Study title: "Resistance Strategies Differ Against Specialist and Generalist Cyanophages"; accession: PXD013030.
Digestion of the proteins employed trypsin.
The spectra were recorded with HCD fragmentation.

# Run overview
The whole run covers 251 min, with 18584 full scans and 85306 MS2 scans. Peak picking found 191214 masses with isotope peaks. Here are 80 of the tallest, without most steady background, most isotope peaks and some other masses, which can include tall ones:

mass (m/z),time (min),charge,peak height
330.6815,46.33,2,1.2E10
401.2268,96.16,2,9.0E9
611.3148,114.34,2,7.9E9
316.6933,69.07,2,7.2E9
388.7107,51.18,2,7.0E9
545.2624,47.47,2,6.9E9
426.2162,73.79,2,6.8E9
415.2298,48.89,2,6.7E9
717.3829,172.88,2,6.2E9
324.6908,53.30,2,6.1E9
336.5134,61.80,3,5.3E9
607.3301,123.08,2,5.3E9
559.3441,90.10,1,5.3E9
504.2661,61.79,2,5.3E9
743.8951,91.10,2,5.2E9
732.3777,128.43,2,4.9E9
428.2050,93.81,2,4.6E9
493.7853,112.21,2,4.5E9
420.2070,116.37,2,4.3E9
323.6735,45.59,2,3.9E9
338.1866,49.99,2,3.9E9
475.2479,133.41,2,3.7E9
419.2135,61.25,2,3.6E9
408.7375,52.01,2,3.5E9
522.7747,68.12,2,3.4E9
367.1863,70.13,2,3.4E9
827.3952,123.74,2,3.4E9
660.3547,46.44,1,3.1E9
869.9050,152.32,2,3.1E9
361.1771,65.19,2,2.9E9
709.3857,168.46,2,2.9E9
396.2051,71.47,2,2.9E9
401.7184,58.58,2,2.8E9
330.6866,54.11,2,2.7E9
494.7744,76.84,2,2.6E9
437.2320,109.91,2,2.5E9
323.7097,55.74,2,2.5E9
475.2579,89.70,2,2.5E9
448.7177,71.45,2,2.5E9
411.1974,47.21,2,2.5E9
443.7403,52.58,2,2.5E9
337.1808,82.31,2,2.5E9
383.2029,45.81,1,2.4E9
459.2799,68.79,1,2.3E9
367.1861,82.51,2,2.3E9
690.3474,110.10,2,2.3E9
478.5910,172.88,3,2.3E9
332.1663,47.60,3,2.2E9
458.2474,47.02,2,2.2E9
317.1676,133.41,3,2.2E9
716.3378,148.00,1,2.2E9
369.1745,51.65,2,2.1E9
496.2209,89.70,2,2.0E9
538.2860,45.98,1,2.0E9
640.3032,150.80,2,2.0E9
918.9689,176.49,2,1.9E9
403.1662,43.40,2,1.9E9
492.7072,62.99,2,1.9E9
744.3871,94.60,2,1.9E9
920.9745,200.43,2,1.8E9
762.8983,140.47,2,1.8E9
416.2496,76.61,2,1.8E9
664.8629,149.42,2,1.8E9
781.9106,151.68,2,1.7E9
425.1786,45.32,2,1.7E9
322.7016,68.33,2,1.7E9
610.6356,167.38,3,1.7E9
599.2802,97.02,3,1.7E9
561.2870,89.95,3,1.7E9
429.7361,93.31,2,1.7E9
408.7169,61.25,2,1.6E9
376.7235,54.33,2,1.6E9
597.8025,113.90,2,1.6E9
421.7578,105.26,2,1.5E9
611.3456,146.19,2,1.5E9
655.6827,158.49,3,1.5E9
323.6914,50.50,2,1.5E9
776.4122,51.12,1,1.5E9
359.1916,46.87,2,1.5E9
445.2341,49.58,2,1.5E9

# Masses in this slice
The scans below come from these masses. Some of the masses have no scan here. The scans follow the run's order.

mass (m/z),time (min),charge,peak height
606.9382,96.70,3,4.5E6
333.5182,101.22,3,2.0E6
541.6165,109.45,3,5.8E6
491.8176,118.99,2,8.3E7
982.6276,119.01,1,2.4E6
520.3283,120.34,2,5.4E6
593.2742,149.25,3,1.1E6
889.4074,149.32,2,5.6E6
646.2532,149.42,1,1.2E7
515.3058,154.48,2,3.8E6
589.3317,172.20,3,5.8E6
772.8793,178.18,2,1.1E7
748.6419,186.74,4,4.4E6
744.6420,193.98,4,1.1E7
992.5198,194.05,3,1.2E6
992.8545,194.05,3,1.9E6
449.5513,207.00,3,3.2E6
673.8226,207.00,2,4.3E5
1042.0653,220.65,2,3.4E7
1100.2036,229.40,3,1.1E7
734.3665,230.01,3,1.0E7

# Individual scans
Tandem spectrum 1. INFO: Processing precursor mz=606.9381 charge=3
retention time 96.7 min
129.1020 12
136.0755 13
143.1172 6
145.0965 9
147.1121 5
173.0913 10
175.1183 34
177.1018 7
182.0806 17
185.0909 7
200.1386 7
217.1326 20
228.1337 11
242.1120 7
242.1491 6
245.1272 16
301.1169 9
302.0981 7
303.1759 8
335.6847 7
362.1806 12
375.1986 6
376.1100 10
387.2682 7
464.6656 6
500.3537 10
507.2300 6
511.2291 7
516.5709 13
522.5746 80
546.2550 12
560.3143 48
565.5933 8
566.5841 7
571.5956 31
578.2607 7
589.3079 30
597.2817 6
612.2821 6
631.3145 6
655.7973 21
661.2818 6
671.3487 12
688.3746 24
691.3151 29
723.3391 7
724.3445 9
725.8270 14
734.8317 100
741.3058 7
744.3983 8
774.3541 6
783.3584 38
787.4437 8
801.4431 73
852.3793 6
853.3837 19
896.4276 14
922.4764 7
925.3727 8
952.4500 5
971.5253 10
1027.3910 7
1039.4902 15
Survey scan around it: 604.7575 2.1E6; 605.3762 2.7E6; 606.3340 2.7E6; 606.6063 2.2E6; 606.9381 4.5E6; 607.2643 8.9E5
Assigned peaks: -
Sequences that fit: no reliable match

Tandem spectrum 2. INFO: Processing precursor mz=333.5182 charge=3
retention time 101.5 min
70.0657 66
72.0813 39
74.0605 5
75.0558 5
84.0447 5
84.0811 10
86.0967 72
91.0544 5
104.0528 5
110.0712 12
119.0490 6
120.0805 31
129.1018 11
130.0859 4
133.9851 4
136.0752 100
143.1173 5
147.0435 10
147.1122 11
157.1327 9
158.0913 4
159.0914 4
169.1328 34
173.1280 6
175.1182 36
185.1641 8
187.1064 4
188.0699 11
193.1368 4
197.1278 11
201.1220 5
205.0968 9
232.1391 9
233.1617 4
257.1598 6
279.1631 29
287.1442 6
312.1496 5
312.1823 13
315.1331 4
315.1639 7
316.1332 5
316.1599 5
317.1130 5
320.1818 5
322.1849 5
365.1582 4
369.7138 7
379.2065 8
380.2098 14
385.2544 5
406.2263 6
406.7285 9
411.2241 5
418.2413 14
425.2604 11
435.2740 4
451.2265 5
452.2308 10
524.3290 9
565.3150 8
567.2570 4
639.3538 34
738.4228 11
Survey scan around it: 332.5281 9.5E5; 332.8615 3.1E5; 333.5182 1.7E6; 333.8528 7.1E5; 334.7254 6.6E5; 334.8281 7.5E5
Assigned peaks:
175.1182  y1
425.2604  y3
524.3290  y4
639.3538  y5
320.1818  y5^2
738.4228  y6
369.7138  y6^2
418.2413  y7^2
279.1631  y7^3
158.0913  y1-NH3
169.1328  int. PV-CO
197.1278  int. PV
411.2241  int. PVDV
70.0657  immonium P
72.0813  immonium V
86.0967  immonium L/I
110.0712  immonium H
136.0752  immonium Y
Sequences that fit:
1. YPVDVIHR, probability 99%

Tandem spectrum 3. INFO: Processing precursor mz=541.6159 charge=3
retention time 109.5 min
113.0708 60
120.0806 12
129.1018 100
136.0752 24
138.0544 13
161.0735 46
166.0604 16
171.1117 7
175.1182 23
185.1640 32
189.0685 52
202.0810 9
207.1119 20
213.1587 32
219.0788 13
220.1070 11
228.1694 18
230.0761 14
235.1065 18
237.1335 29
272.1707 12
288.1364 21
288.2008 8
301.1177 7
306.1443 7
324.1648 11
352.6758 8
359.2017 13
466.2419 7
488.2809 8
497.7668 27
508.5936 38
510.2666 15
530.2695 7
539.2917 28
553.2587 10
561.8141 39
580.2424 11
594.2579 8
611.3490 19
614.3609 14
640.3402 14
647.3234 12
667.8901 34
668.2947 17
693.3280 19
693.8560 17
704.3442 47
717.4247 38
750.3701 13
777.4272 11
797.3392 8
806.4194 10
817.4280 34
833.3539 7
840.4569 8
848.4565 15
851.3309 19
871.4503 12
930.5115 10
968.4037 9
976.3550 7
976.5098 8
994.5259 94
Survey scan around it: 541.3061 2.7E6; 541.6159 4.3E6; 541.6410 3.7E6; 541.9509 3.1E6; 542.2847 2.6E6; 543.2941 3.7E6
Assigned peaks:
175.1182  y1
510.2666  y4
647.3234  y5
324.1648  y5^2
704.3442  y6
352.6758  y6^2
817.4280  y7
930.5115  y8
693.8560  y13^2
508.5936  y14^3
237.1335  b2
580.2424  b6
693.3280  b7
806.4194  b8
976.5098  b10
230.0761  int. GN(+0.98)G
136.0752  immonium Y
Sequences that fit:
1. VHGN(+0.98)GNLLIGHAYTR, probability 70%
2. VHGNGN(+0.98)LLIGHAYTR, probability 25%

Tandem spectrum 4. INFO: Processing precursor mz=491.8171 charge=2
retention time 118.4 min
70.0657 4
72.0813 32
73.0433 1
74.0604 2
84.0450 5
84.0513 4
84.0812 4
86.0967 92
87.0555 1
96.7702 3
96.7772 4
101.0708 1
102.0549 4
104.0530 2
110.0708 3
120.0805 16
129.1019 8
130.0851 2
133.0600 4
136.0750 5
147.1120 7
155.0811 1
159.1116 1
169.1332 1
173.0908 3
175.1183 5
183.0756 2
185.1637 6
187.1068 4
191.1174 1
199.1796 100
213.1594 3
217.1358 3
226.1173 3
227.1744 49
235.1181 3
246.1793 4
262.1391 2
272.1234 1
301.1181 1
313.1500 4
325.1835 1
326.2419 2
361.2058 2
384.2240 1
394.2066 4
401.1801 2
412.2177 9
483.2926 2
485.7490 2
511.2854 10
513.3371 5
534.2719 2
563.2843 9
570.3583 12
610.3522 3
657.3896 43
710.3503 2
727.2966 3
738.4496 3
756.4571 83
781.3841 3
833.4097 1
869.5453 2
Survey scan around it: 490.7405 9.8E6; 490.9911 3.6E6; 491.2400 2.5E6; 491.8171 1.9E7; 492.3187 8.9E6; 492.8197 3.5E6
Assigned peaks:
147.1120  y1
246.1793  y2
513.3371  y5
570.3583  y6
657.3896  y7
756.4571  y8
869.5453  y9
227.1744  b2
326.2419  b3
129.1019  y1-H2O
130.0851  y1-NH3
738.4496  y8-H2O
199.1796  a2
155.0811  int. GP
159.1116  int. VS-CO
185.1637  int. IV-CO
187.1068  int. VS
213.1594  int. IV
226.1173  int. GPA
313.1500  int. SGPA
325.1835  int. GPAV
70.0657  immonium P
72.0813  immonium V
84.0812  immonium K-NH3
86.0967  immonium L/I
Sequences that fit:
1. LIVSGPAVVK, probability 99%

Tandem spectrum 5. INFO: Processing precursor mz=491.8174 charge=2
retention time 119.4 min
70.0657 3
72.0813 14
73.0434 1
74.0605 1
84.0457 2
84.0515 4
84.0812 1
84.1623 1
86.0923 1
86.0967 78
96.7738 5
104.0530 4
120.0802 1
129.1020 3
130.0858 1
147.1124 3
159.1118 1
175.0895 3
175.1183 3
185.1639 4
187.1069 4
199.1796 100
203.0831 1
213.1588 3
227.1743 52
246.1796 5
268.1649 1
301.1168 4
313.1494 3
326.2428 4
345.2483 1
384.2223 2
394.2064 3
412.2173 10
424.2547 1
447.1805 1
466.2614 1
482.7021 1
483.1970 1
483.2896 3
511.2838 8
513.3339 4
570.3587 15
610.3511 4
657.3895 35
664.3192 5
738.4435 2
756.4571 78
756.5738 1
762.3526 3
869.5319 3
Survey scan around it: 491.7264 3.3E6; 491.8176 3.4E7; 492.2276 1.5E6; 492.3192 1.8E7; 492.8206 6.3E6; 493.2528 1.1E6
Same precursor as scan 4. Recurring here: scan 4's b2, b3, y1, y2, y5, y6, y7 and y8.
Assigned peaks:
147.1124  y1
246.1796  y2
345.2483  y3
513.3339  y5
570.3587  y6
657.3895  y7
756.4571  y8
227.1743  b2
326.2428  b3
129.1020  y1-H2O
130.0858  y1-NH3
738.4435  y8-H2O
199.1796  a2
159.1118  int. VS-CO
185.1639  int. IV-CO
187.1069  int. VS
213.1588  int. IV
268.1649  int. PAV
313.1494  int. SGPA
70.0657  immonium P
72.0813  immonium V
84.0812  immonium K-NH3
86.0967  immonium L/I
Sequences that fit:
1. LIVSGPAVVK, probability 99%

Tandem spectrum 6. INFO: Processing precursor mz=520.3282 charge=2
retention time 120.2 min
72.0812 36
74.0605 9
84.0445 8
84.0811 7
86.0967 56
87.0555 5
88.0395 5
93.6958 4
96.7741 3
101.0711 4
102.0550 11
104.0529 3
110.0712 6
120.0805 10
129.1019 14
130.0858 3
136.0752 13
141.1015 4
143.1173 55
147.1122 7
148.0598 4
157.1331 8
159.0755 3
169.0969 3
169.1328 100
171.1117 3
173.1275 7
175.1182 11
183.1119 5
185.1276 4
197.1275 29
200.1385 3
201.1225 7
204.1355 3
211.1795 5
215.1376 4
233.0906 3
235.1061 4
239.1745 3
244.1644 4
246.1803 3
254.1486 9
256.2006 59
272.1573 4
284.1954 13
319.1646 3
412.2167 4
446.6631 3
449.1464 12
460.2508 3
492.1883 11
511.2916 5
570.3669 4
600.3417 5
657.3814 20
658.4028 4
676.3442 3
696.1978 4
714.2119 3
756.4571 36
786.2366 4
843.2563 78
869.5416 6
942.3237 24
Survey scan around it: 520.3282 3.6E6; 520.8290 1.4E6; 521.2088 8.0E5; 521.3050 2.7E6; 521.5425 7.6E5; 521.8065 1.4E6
Relative to scan 5, this peptide measures about 57.02 Da heavier. The peaks in common include scan 5's y1, y2 and y8. Shifted by that mass: that scan's b2 to 284.1954.
Assigned peaks:
147.1122  y1
246.1803  y2
756.4571  y8
869.5416  y9
171.1117  b1
284.1954  b2
129.1019  y1-H2O
130.0858  y1-NH3
143.1173  a1
256.2006  a2
72.0812  immonium V
84.0811  immonium K-NH3
86.0967  immonium L/I
Sequences that fit:
1. (+57.02)-LIVSGPAVVK, probability 70%
2. something unlisted, probability 30%

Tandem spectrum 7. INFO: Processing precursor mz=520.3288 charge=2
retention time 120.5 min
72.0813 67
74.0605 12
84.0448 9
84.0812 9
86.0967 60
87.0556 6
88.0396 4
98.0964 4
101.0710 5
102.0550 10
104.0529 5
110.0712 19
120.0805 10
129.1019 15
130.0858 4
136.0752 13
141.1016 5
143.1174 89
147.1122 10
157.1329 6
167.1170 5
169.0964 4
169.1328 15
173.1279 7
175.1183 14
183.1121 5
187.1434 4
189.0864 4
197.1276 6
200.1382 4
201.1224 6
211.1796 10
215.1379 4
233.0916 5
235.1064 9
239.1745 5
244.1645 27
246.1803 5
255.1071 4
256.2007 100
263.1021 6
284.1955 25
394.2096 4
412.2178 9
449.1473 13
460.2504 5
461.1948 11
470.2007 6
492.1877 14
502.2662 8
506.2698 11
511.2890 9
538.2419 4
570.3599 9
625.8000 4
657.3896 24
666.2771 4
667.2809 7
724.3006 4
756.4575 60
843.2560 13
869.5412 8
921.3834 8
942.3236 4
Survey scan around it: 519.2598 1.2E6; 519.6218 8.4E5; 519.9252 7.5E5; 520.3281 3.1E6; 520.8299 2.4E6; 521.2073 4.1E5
Compared with scan 5, this peptide measures about 57.02 Da heavier. The peaks in common include that scan's y1, y2, y6, y7 and y8. Shifted by that mass: scan 5's b2 to 284.1955.
Assigned peaks:
147.1122  y1
246.1803  y2
570.3599  y6
657.3896  y7
756.4575  y8
869.5412  y9
284.1955  b2
129.1019  y1-H2O
130.0858  y1-NH3
143.1174  a1
256.2007  a2
141.1016  int. PA-CO
169.0964  int. PA
72.0813  immonium V
84.0812  immonium K-NH3
86.0967  immonium L/I
Sequences that fit:
1. (+57.02)-LIVSGPAVVK, probability 85%
2. something unlisted, probability 15%

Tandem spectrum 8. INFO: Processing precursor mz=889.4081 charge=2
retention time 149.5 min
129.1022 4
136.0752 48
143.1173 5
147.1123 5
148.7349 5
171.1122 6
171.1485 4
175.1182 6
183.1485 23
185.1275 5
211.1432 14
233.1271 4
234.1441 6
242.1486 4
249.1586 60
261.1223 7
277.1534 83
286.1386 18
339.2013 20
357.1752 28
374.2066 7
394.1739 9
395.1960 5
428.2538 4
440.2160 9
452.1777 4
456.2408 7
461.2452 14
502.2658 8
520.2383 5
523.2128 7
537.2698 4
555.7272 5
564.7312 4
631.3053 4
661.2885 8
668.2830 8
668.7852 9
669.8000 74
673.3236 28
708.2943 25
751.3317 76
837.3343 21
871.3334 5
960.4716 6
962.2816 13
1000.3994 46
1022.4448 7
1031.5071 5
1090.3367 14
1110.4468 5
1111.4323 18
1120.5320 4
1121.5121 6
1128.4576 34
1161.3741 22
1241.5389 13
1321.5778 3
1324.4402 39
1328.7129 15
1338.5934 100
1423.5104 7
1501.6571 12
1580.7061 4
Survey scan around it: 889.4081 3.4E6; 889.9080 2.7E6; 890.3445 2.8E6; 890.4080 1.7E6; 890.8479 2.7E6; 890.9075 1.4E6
Assigned peaks:
147.1123  y1
234.1441  y2
394.1739  y3
523.2128  y4
708.2943  y6
837.3343  y7
1000.3994  y8
1128.4576  y9
564.7312  y9^2
1241.5389  y10
1338.5934  y11
669.8000  y11^2
1501.6571  y12
751.3317  y12^2
277.1534  b2
440.2160  b3
537.2698  b4
129.1022  y1-H2O
1110.4468  y9-H2O
1111.4323  y9-NH3
555.7272  y9-H2O^2
1321.5778  y11-NH3
661.2885  y11-NH3^2
249.1586  a2
183.1485  int. PI-CO
211.1432  int. PI
233.1271  int. YP-CO
242.1486  int. IQ
261.1223  int. YP
339.2013  int. PIQ
374.2066  int. YPI
502.2658  int. YPIQ
631.3053  int. PIQYE
136.0752  immonium Y
Sequences that fit:
1. LYYPIQYEGQEC(+57.02)SK, probability 99%

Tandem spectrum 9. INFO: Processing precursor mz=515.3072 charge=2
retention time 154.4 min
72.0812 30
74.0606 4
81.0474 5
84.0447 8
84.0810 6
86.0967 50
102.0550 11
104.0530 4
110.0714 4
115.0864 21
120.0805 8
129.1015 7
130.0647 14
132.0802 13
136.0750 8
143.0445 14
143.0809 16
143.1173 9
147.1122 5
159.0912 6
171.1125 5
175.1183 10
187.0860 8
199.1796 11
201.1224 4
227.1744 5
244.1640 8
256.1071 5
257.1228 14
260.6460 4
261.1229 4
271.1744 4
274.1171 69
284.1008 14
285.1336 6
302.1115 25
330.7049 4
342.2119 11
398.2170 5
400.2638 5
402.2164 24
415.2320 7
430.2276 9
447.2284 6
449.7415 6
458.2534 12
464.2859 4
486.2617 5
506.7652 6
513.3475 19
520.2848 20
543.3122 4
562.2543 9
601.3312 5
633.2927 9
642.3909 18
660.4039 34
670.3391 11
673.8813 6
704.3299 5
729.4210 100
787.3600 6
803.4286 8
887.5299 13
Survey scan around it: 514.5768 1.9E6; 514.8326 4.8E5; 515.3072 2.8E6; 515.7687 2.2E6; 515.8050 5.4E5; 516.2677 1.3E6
Assigned peaks:
147.1122  y1
464.2859  y4
660.4039  y6
330.7049  y6^2
887.5299  y9
143.0809  b2
257.1228  b4
129.1015  y1-H2O
115.0864  a2
415.2320  int. PVFA
72.0812  immonium V
84.0810  immonium K-NH3
86.0967  immonium L/I
120.0805  immonium F
Sequences that fit:
1. AAGGIPVFAVK, probability 70%
2. something unlisted, probability 30%

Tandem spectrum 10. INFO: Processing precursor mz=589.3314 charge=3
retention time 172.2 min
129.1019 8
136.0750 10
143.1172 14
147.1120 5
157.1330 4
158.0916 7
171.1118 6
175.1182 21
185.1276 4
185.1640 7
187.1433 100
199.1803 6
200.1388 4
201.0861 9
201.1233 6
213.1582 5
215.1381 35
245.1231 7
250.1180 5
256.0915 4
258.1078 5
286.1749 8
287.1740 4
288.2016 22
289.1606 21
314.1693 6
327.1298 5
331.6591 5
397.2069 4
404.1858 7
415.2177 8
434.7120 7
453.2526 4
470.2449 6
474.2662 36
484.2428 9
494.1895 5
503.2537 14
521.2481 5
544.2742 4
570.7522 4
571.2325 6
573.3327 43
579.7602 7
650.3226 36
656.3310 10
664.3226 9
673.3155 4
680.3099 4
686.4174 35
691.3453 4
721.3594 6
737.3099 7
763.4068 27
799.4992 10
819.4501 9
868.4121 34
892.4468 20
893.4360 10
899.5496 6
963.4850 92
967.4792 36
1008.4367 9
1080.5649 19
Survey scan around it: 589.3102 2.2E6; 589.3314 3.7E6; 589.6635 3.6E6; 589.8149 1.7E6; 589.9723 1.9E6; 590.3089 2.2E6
Assigned peaks:
175.1182  y1
288.2016  y2
474.2662  y4
573.3327  y5
686.4174  y6
799.4992  y7
656.3310  b6
868.4121  b8
434.7120  b8^2
967.4792  b9
484.2428  b9^2
1080.5649  b10
158.0916  y1-NH3
Sequences that fit:
1. AALREDPDVILVGEIR, probability 99%

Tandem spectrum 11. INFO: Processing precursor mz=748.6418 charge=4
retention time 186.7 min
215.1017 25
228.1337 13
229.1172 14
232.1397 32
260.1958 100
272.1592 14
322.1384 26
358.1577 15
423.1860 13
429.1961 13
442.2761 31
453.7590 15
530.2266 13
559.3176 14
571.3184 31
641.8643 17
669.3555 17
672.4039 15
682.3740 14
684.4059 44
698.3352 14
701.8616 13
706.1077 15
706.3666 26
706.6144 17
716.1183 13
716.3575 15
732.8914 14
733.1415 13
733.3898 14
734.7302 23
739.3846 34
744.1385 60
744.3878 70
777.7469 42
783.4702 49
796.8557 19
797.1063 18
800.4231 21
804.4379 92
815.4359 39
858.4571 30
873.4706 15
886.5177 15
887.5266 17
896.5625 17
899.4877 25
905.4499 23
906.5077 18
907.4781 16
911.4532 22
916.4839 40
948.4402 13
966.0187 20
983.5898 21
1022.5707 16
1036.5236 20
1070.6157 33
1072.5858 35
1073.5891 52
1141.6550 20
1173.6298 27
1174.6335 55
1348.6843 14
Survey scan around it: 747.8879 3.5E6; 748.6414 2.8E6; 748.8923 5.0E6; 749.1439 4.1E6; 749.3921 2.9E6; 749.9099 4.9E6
Assigned peaks:
260.1958  y2
800.4231  y7
899.4877  y8
804.4379  y16^2
916.4839  y18^2
966.0187  y19^2
734.7302  y22^3
777.7469  y23^3
815.4359  y24^3
858.4571  y25^3
706.1077  y27^4
272.1592  b3
948.4402  b9
911.4532  b27^3
530.2266  b5-H2O
744.1385  prec-H2O^4
744.3878  prec-NH3^4
Sequences that fit:
1. LGTM(+15.99)EIESALVSHPAVAEAAVVGRPDDLK, probability 90%

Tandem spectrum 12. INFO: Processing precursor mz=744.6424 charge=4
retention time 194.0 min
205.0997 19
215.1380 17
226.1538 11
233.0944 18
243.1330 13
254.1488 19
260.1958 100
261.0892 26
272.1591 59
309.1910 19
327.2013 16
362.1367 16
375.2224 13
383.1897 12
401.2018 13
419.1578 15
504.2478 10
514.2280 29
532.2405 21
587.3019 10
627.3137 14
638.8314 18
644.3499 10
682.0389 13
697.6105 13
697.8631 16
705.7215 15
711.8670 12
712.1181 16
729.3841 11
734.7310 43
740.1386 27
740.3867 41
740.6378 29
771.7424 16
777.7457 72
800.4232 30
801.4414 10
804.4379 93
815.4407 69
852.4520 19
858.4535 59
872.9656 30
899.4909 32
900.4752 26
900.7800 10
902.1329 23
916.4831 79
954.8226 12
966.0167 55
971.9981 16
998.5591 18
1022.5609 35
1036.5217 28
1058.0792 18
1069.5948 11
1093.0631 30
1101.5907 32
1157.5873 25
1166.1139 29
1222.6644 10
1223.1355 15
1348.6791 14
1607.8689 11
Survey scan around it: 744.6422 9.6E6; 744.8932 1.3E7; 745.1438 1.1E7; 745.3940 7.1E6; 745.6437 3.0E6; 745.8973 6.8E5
Relative to scan 11, this peptide measures about 16.00 Da lighter. The peaks in common include that scan's y8, y16^2, y18^2, y19^2, y22^3, y23^3, y24^3 and y25^3.
Assigned peaks:
260.1958  y2
375.2224  y3
587.3019  y5
800.4232  y7
899.4909  y8
998.5591  y9
1069.5948  y10
1607.8689  y16
804.4379  y16^2
872.9656  y17^2
916.4831  y18^2
966.0167  y19^2
644.3499  y19^3
1022.5609  y20^2
682.0389  y20^3
1058.0792  y21^2
705.7215  y21^3
1101.5907  y22^2
734.7310  y22^3
1166.1139  y23^2
777.7457  y23^3
1222.6644  y24^2
815.4407  y24^3
858.4535  y25^3
902.1329  y26^3
954.8226  y28^3
272.1591  b3
532.2405  b5
254.1488  b3-H2O
514.2280  b5-H2O
627.3137  b6-H2O
504.2478  a5
740.1386  prec-H2O^4
740.3867  prec-NH3^4
205.0997  int. TM-CO
215.1380  int. EI-CO
233.0944  int. TM
243.1330  int. EI
261.0892  int. ME
327.2013  int. AVVG
362.1367  int. TME
401.2018  int. IESA
419.1578  int. GTME
740.6378  prec-NH3^4 iso1
Sequences that fit:
1. LGTMEIESALVSHPAVAEAAVVGRPDDLK, probability 99%

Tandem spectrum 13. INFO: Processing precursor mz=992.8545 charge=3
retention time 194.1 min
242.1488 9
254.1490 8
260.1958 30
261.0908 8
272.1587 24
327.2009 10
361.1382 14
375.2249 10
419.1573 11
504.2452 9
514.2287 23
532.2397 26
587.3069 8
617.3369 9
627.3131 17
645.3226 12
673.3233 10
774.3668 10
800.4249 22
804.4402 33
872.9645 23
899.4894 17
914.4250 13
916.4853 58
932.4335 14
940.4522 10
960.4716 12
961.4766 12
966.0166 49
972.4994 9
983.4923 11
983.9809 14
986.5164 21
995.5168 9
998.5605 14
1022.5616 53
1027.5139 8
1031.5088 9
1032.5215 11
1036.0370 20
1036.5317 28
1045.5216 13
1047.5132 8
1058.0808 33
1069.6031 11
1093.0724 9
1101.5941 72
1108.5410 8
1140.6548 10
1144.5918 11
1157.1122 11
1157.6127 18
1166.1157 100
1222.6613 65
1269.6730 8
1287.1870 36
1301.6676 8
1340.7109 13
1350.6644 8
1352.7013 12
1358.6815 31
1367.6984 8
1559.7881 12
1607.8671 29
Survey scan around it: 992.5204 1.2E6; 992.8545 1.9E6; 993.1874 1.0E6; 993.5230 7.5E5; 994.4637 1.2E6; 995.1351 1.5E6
Assigned peaks:
260.1958  y2
375.2249  y3
587.3069  y5
800.4249  y7
899.4894  y8
998.5605  y9
1069.6031  y10
1269.6730  y12
1340.7109  y13
1607.8671  y16
804.4402  y16^2
872.9645  y17^2
916.4853  y18^2
966.0166  y19^2
1022.5616  y20^2
1058.0808  y21^2
1101.5941  y22^2
1166.1157  y23^2
1222.6613  y24^2
1287.1870  y25^2
1352.7013  y26^2
272.1587  b3
532.2397  b5
645.3226  b6
774.3668  b7
932.4335  b9
1045.5216  b10
1144.5918  b11
1358.6815  b27^2
1093.0724  y22-NH3^2
1157.1122  y23-H2O^2
1157.6127  y23-NH3^2
254.1490  b3-H2O
514.2287  b5-H2O
627.3131  b6-H2O
914.4250  b9-H2O
1027.5139  b10-H2O
1350.6644  b13-H2O
504.2452  a5
986.5164  prec-H2O^3
242.1488  int. AVA
261.0908  int. ME
327.2009  int. AVVG
419.1573  int. GTME
Sequences that fit:
1. LGTMEIESALVSHPAVAEAAVVGRPDDLK at M+1, probability 99%

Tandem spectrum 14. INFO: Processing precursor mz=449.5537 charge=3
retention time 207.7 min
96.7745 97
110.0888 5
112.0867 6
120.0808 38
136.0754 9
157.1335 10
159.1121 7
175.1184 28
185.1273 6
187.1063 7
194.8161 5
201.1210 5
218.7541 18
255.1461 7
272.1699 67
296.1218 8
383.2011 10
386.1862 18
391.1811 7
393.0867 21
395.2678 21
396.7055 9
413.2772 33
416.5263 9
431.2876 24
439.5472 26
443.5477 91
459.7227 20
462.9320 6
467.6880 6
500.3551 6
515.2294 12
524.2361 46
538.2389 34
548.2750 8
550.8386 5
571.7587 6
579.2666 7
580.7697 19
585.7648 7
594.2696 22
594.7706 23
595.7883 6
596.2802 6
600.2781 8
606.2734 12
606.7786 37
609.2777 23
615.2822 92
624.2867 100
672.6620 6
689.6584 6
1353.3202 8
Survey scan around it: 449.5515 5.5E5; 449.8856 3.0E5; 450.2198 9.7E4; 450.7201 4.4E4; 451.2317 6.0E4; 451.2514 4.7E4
Assigned peaks:
175.1184  y1
272.1699  y2
467.6880  y8^2
524.2361  y9^2
580.7697  y10^2
624.2867  y11^2
416.5263  y11^3
187.1063  b2
413.2772  b4
255.1461  y2-NH3
515.2294  y9-H2O^2
571.7587  y10-H2O^2
615.2822  y11-H2O^2
395.2678  b4-H2O
159.1121  a2
443.5477  prec-H2O^3
201.1210  int. SI
112.0867  immonium R-NH3
120.0808  immonium F
Sequences that fit:
1. VSILGFGSFEPR plus a potassium ion in place of a proton (+37.956 Da), site not determined, probability 90%

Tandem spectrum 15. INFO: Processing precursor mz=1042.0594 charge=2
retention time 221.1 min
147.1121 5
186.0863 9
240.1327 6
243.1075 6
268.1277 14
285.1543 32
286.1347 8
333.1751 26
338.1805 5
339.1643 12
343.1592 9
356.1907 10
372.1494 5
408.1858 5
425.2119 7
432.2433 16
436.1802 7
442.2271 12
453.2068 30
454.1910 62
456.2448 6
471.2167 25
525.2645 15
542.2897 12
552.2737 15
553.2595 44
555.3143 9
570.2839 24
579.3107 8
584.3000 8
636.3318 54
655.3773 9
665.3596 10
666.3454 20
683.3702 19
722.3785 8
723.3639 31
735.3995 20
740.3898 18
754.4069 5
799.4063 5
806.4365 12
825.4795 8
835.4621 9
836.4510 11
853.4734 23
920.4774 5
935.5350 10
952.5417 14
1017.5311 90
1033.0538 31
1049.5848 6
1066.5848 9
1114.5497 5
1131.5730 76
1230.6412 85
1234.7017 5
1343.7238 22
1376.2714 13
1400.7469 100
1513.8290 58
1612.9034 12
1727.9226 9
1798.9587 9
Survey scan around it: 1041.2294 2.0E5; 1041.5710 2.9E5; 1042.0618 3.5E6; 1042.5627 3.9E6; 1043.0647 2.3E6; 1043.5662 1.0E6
Assigned peaks: -
Sequences that fit: unassigned

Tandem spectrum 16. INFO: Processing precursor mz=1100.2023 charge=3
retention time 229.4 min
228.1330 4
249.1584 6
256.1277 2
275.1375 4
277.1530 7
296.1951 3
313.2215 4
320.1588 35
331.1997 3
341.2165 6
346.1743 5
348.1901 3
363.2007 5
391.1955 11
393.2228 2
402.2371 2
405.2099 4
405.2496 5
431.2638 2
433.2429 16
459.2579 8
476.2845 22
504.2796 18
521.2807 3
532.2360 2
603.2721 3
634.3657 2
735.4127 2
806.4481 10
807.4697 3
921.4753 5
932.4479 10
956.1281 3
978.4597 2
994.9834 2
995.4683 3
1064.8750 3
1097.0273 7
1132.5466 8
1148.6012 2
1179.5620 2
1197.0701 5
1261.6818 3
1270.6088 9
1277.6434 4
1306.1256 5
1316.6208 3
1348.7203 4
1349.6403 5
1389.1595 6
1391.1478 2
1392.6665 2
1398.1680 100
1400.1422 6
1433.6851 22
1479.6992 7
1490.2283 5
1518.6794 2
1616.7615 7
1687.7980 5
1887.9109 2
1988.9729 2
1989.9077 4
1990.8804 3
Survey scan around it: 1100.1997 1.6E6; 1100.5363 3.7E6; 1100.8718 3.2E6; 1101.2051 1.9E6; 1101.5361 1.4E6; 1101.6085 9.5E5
Assigned peaks:
393.2228  y3
521.2807  y4
634.3657  y5
735.4127  y6
806.4481  y7
921.4753  y8
1148.6012  y10
1277.6434  y11
1392.6665  y12
1479.6992  y13
1616.7615  y14
1687.7980  y15
1887.9109  y17
1988.9729  y18
994.9834  y18^2
1097.0273  y20^2
1132.5466  y21^2
1197.0701  y22^2
1270.6088  y23^2
1306.1256  y24^2
1349.6403  y25^2
1398.1680  y26^2
1433.6851  y27^2
1490.2283  y28^2
320.1588  b3
433.2429  b4
504.2796  b5
1389.1595  y26-H2O^2
405.2496  a4
476.2845  a5
228.1330  int. NI
249.1584  int. YL-CO
256.1277  int. APS
277.1530  int. YL
348.1901  int. YLA
532.2360  int. PSAFE
603.2721  int. PSAFEA
Sequences that fit:
1. GVYLAPSAFEAGFTSLAHSDENIDATIQAFR, probability 99%

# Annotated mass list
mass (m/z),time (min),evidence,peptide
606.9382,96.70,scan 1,unknown
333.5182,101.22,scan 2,YPVDVIHR
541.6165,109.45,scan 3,VHGN(+0.98)GNLLIGHAYTR (site uncertain)
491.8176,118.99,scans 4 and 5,LIVSGPAVVK
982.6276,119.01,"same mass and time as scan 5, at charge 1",LIVSGPAVVK
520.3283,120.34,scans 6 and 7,(+57.02)-LIVSGPAVVK
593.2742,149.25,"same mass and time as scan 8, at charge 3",LYYPIQYEGQEC(+57.02)SK
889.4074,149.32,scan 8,LYYPIQYEGQEC(+57.02)SK
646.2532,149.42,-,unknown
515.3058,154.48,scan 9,AAGGIPVFAVK (uncertain)
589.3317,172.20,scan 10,AALREDPDVILVGEIR
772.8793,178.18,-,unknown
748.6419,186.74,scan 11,LGTM(+15.99)EIESALVSHPAVAEAAVVGRPDDLK
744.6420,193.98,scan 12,LGTMEIESALVSHPAVAEAAVVGRPDDLK
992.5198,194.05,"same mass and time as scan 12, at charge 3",LGTMEIESALVSHPAVAEAAVVGRPDDLK
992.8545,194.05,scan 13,LGTMEIESALVSHPAVAEAAVVGRPDDLK at M+1
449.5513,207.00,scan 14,"VSILGFGSFEPR plus a potassium ion in place of a proton (+37.956 Da), site not determined"
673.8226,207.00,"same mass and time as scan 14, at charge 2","VSILGFGSFEPR plus a potassium ion in place of a proton (+37.956 Da), site not determined"
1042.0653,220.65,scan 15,unknown
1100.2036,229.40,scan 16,GVYLAPSAFEAGFTSLAHSDENIDATIQAFR
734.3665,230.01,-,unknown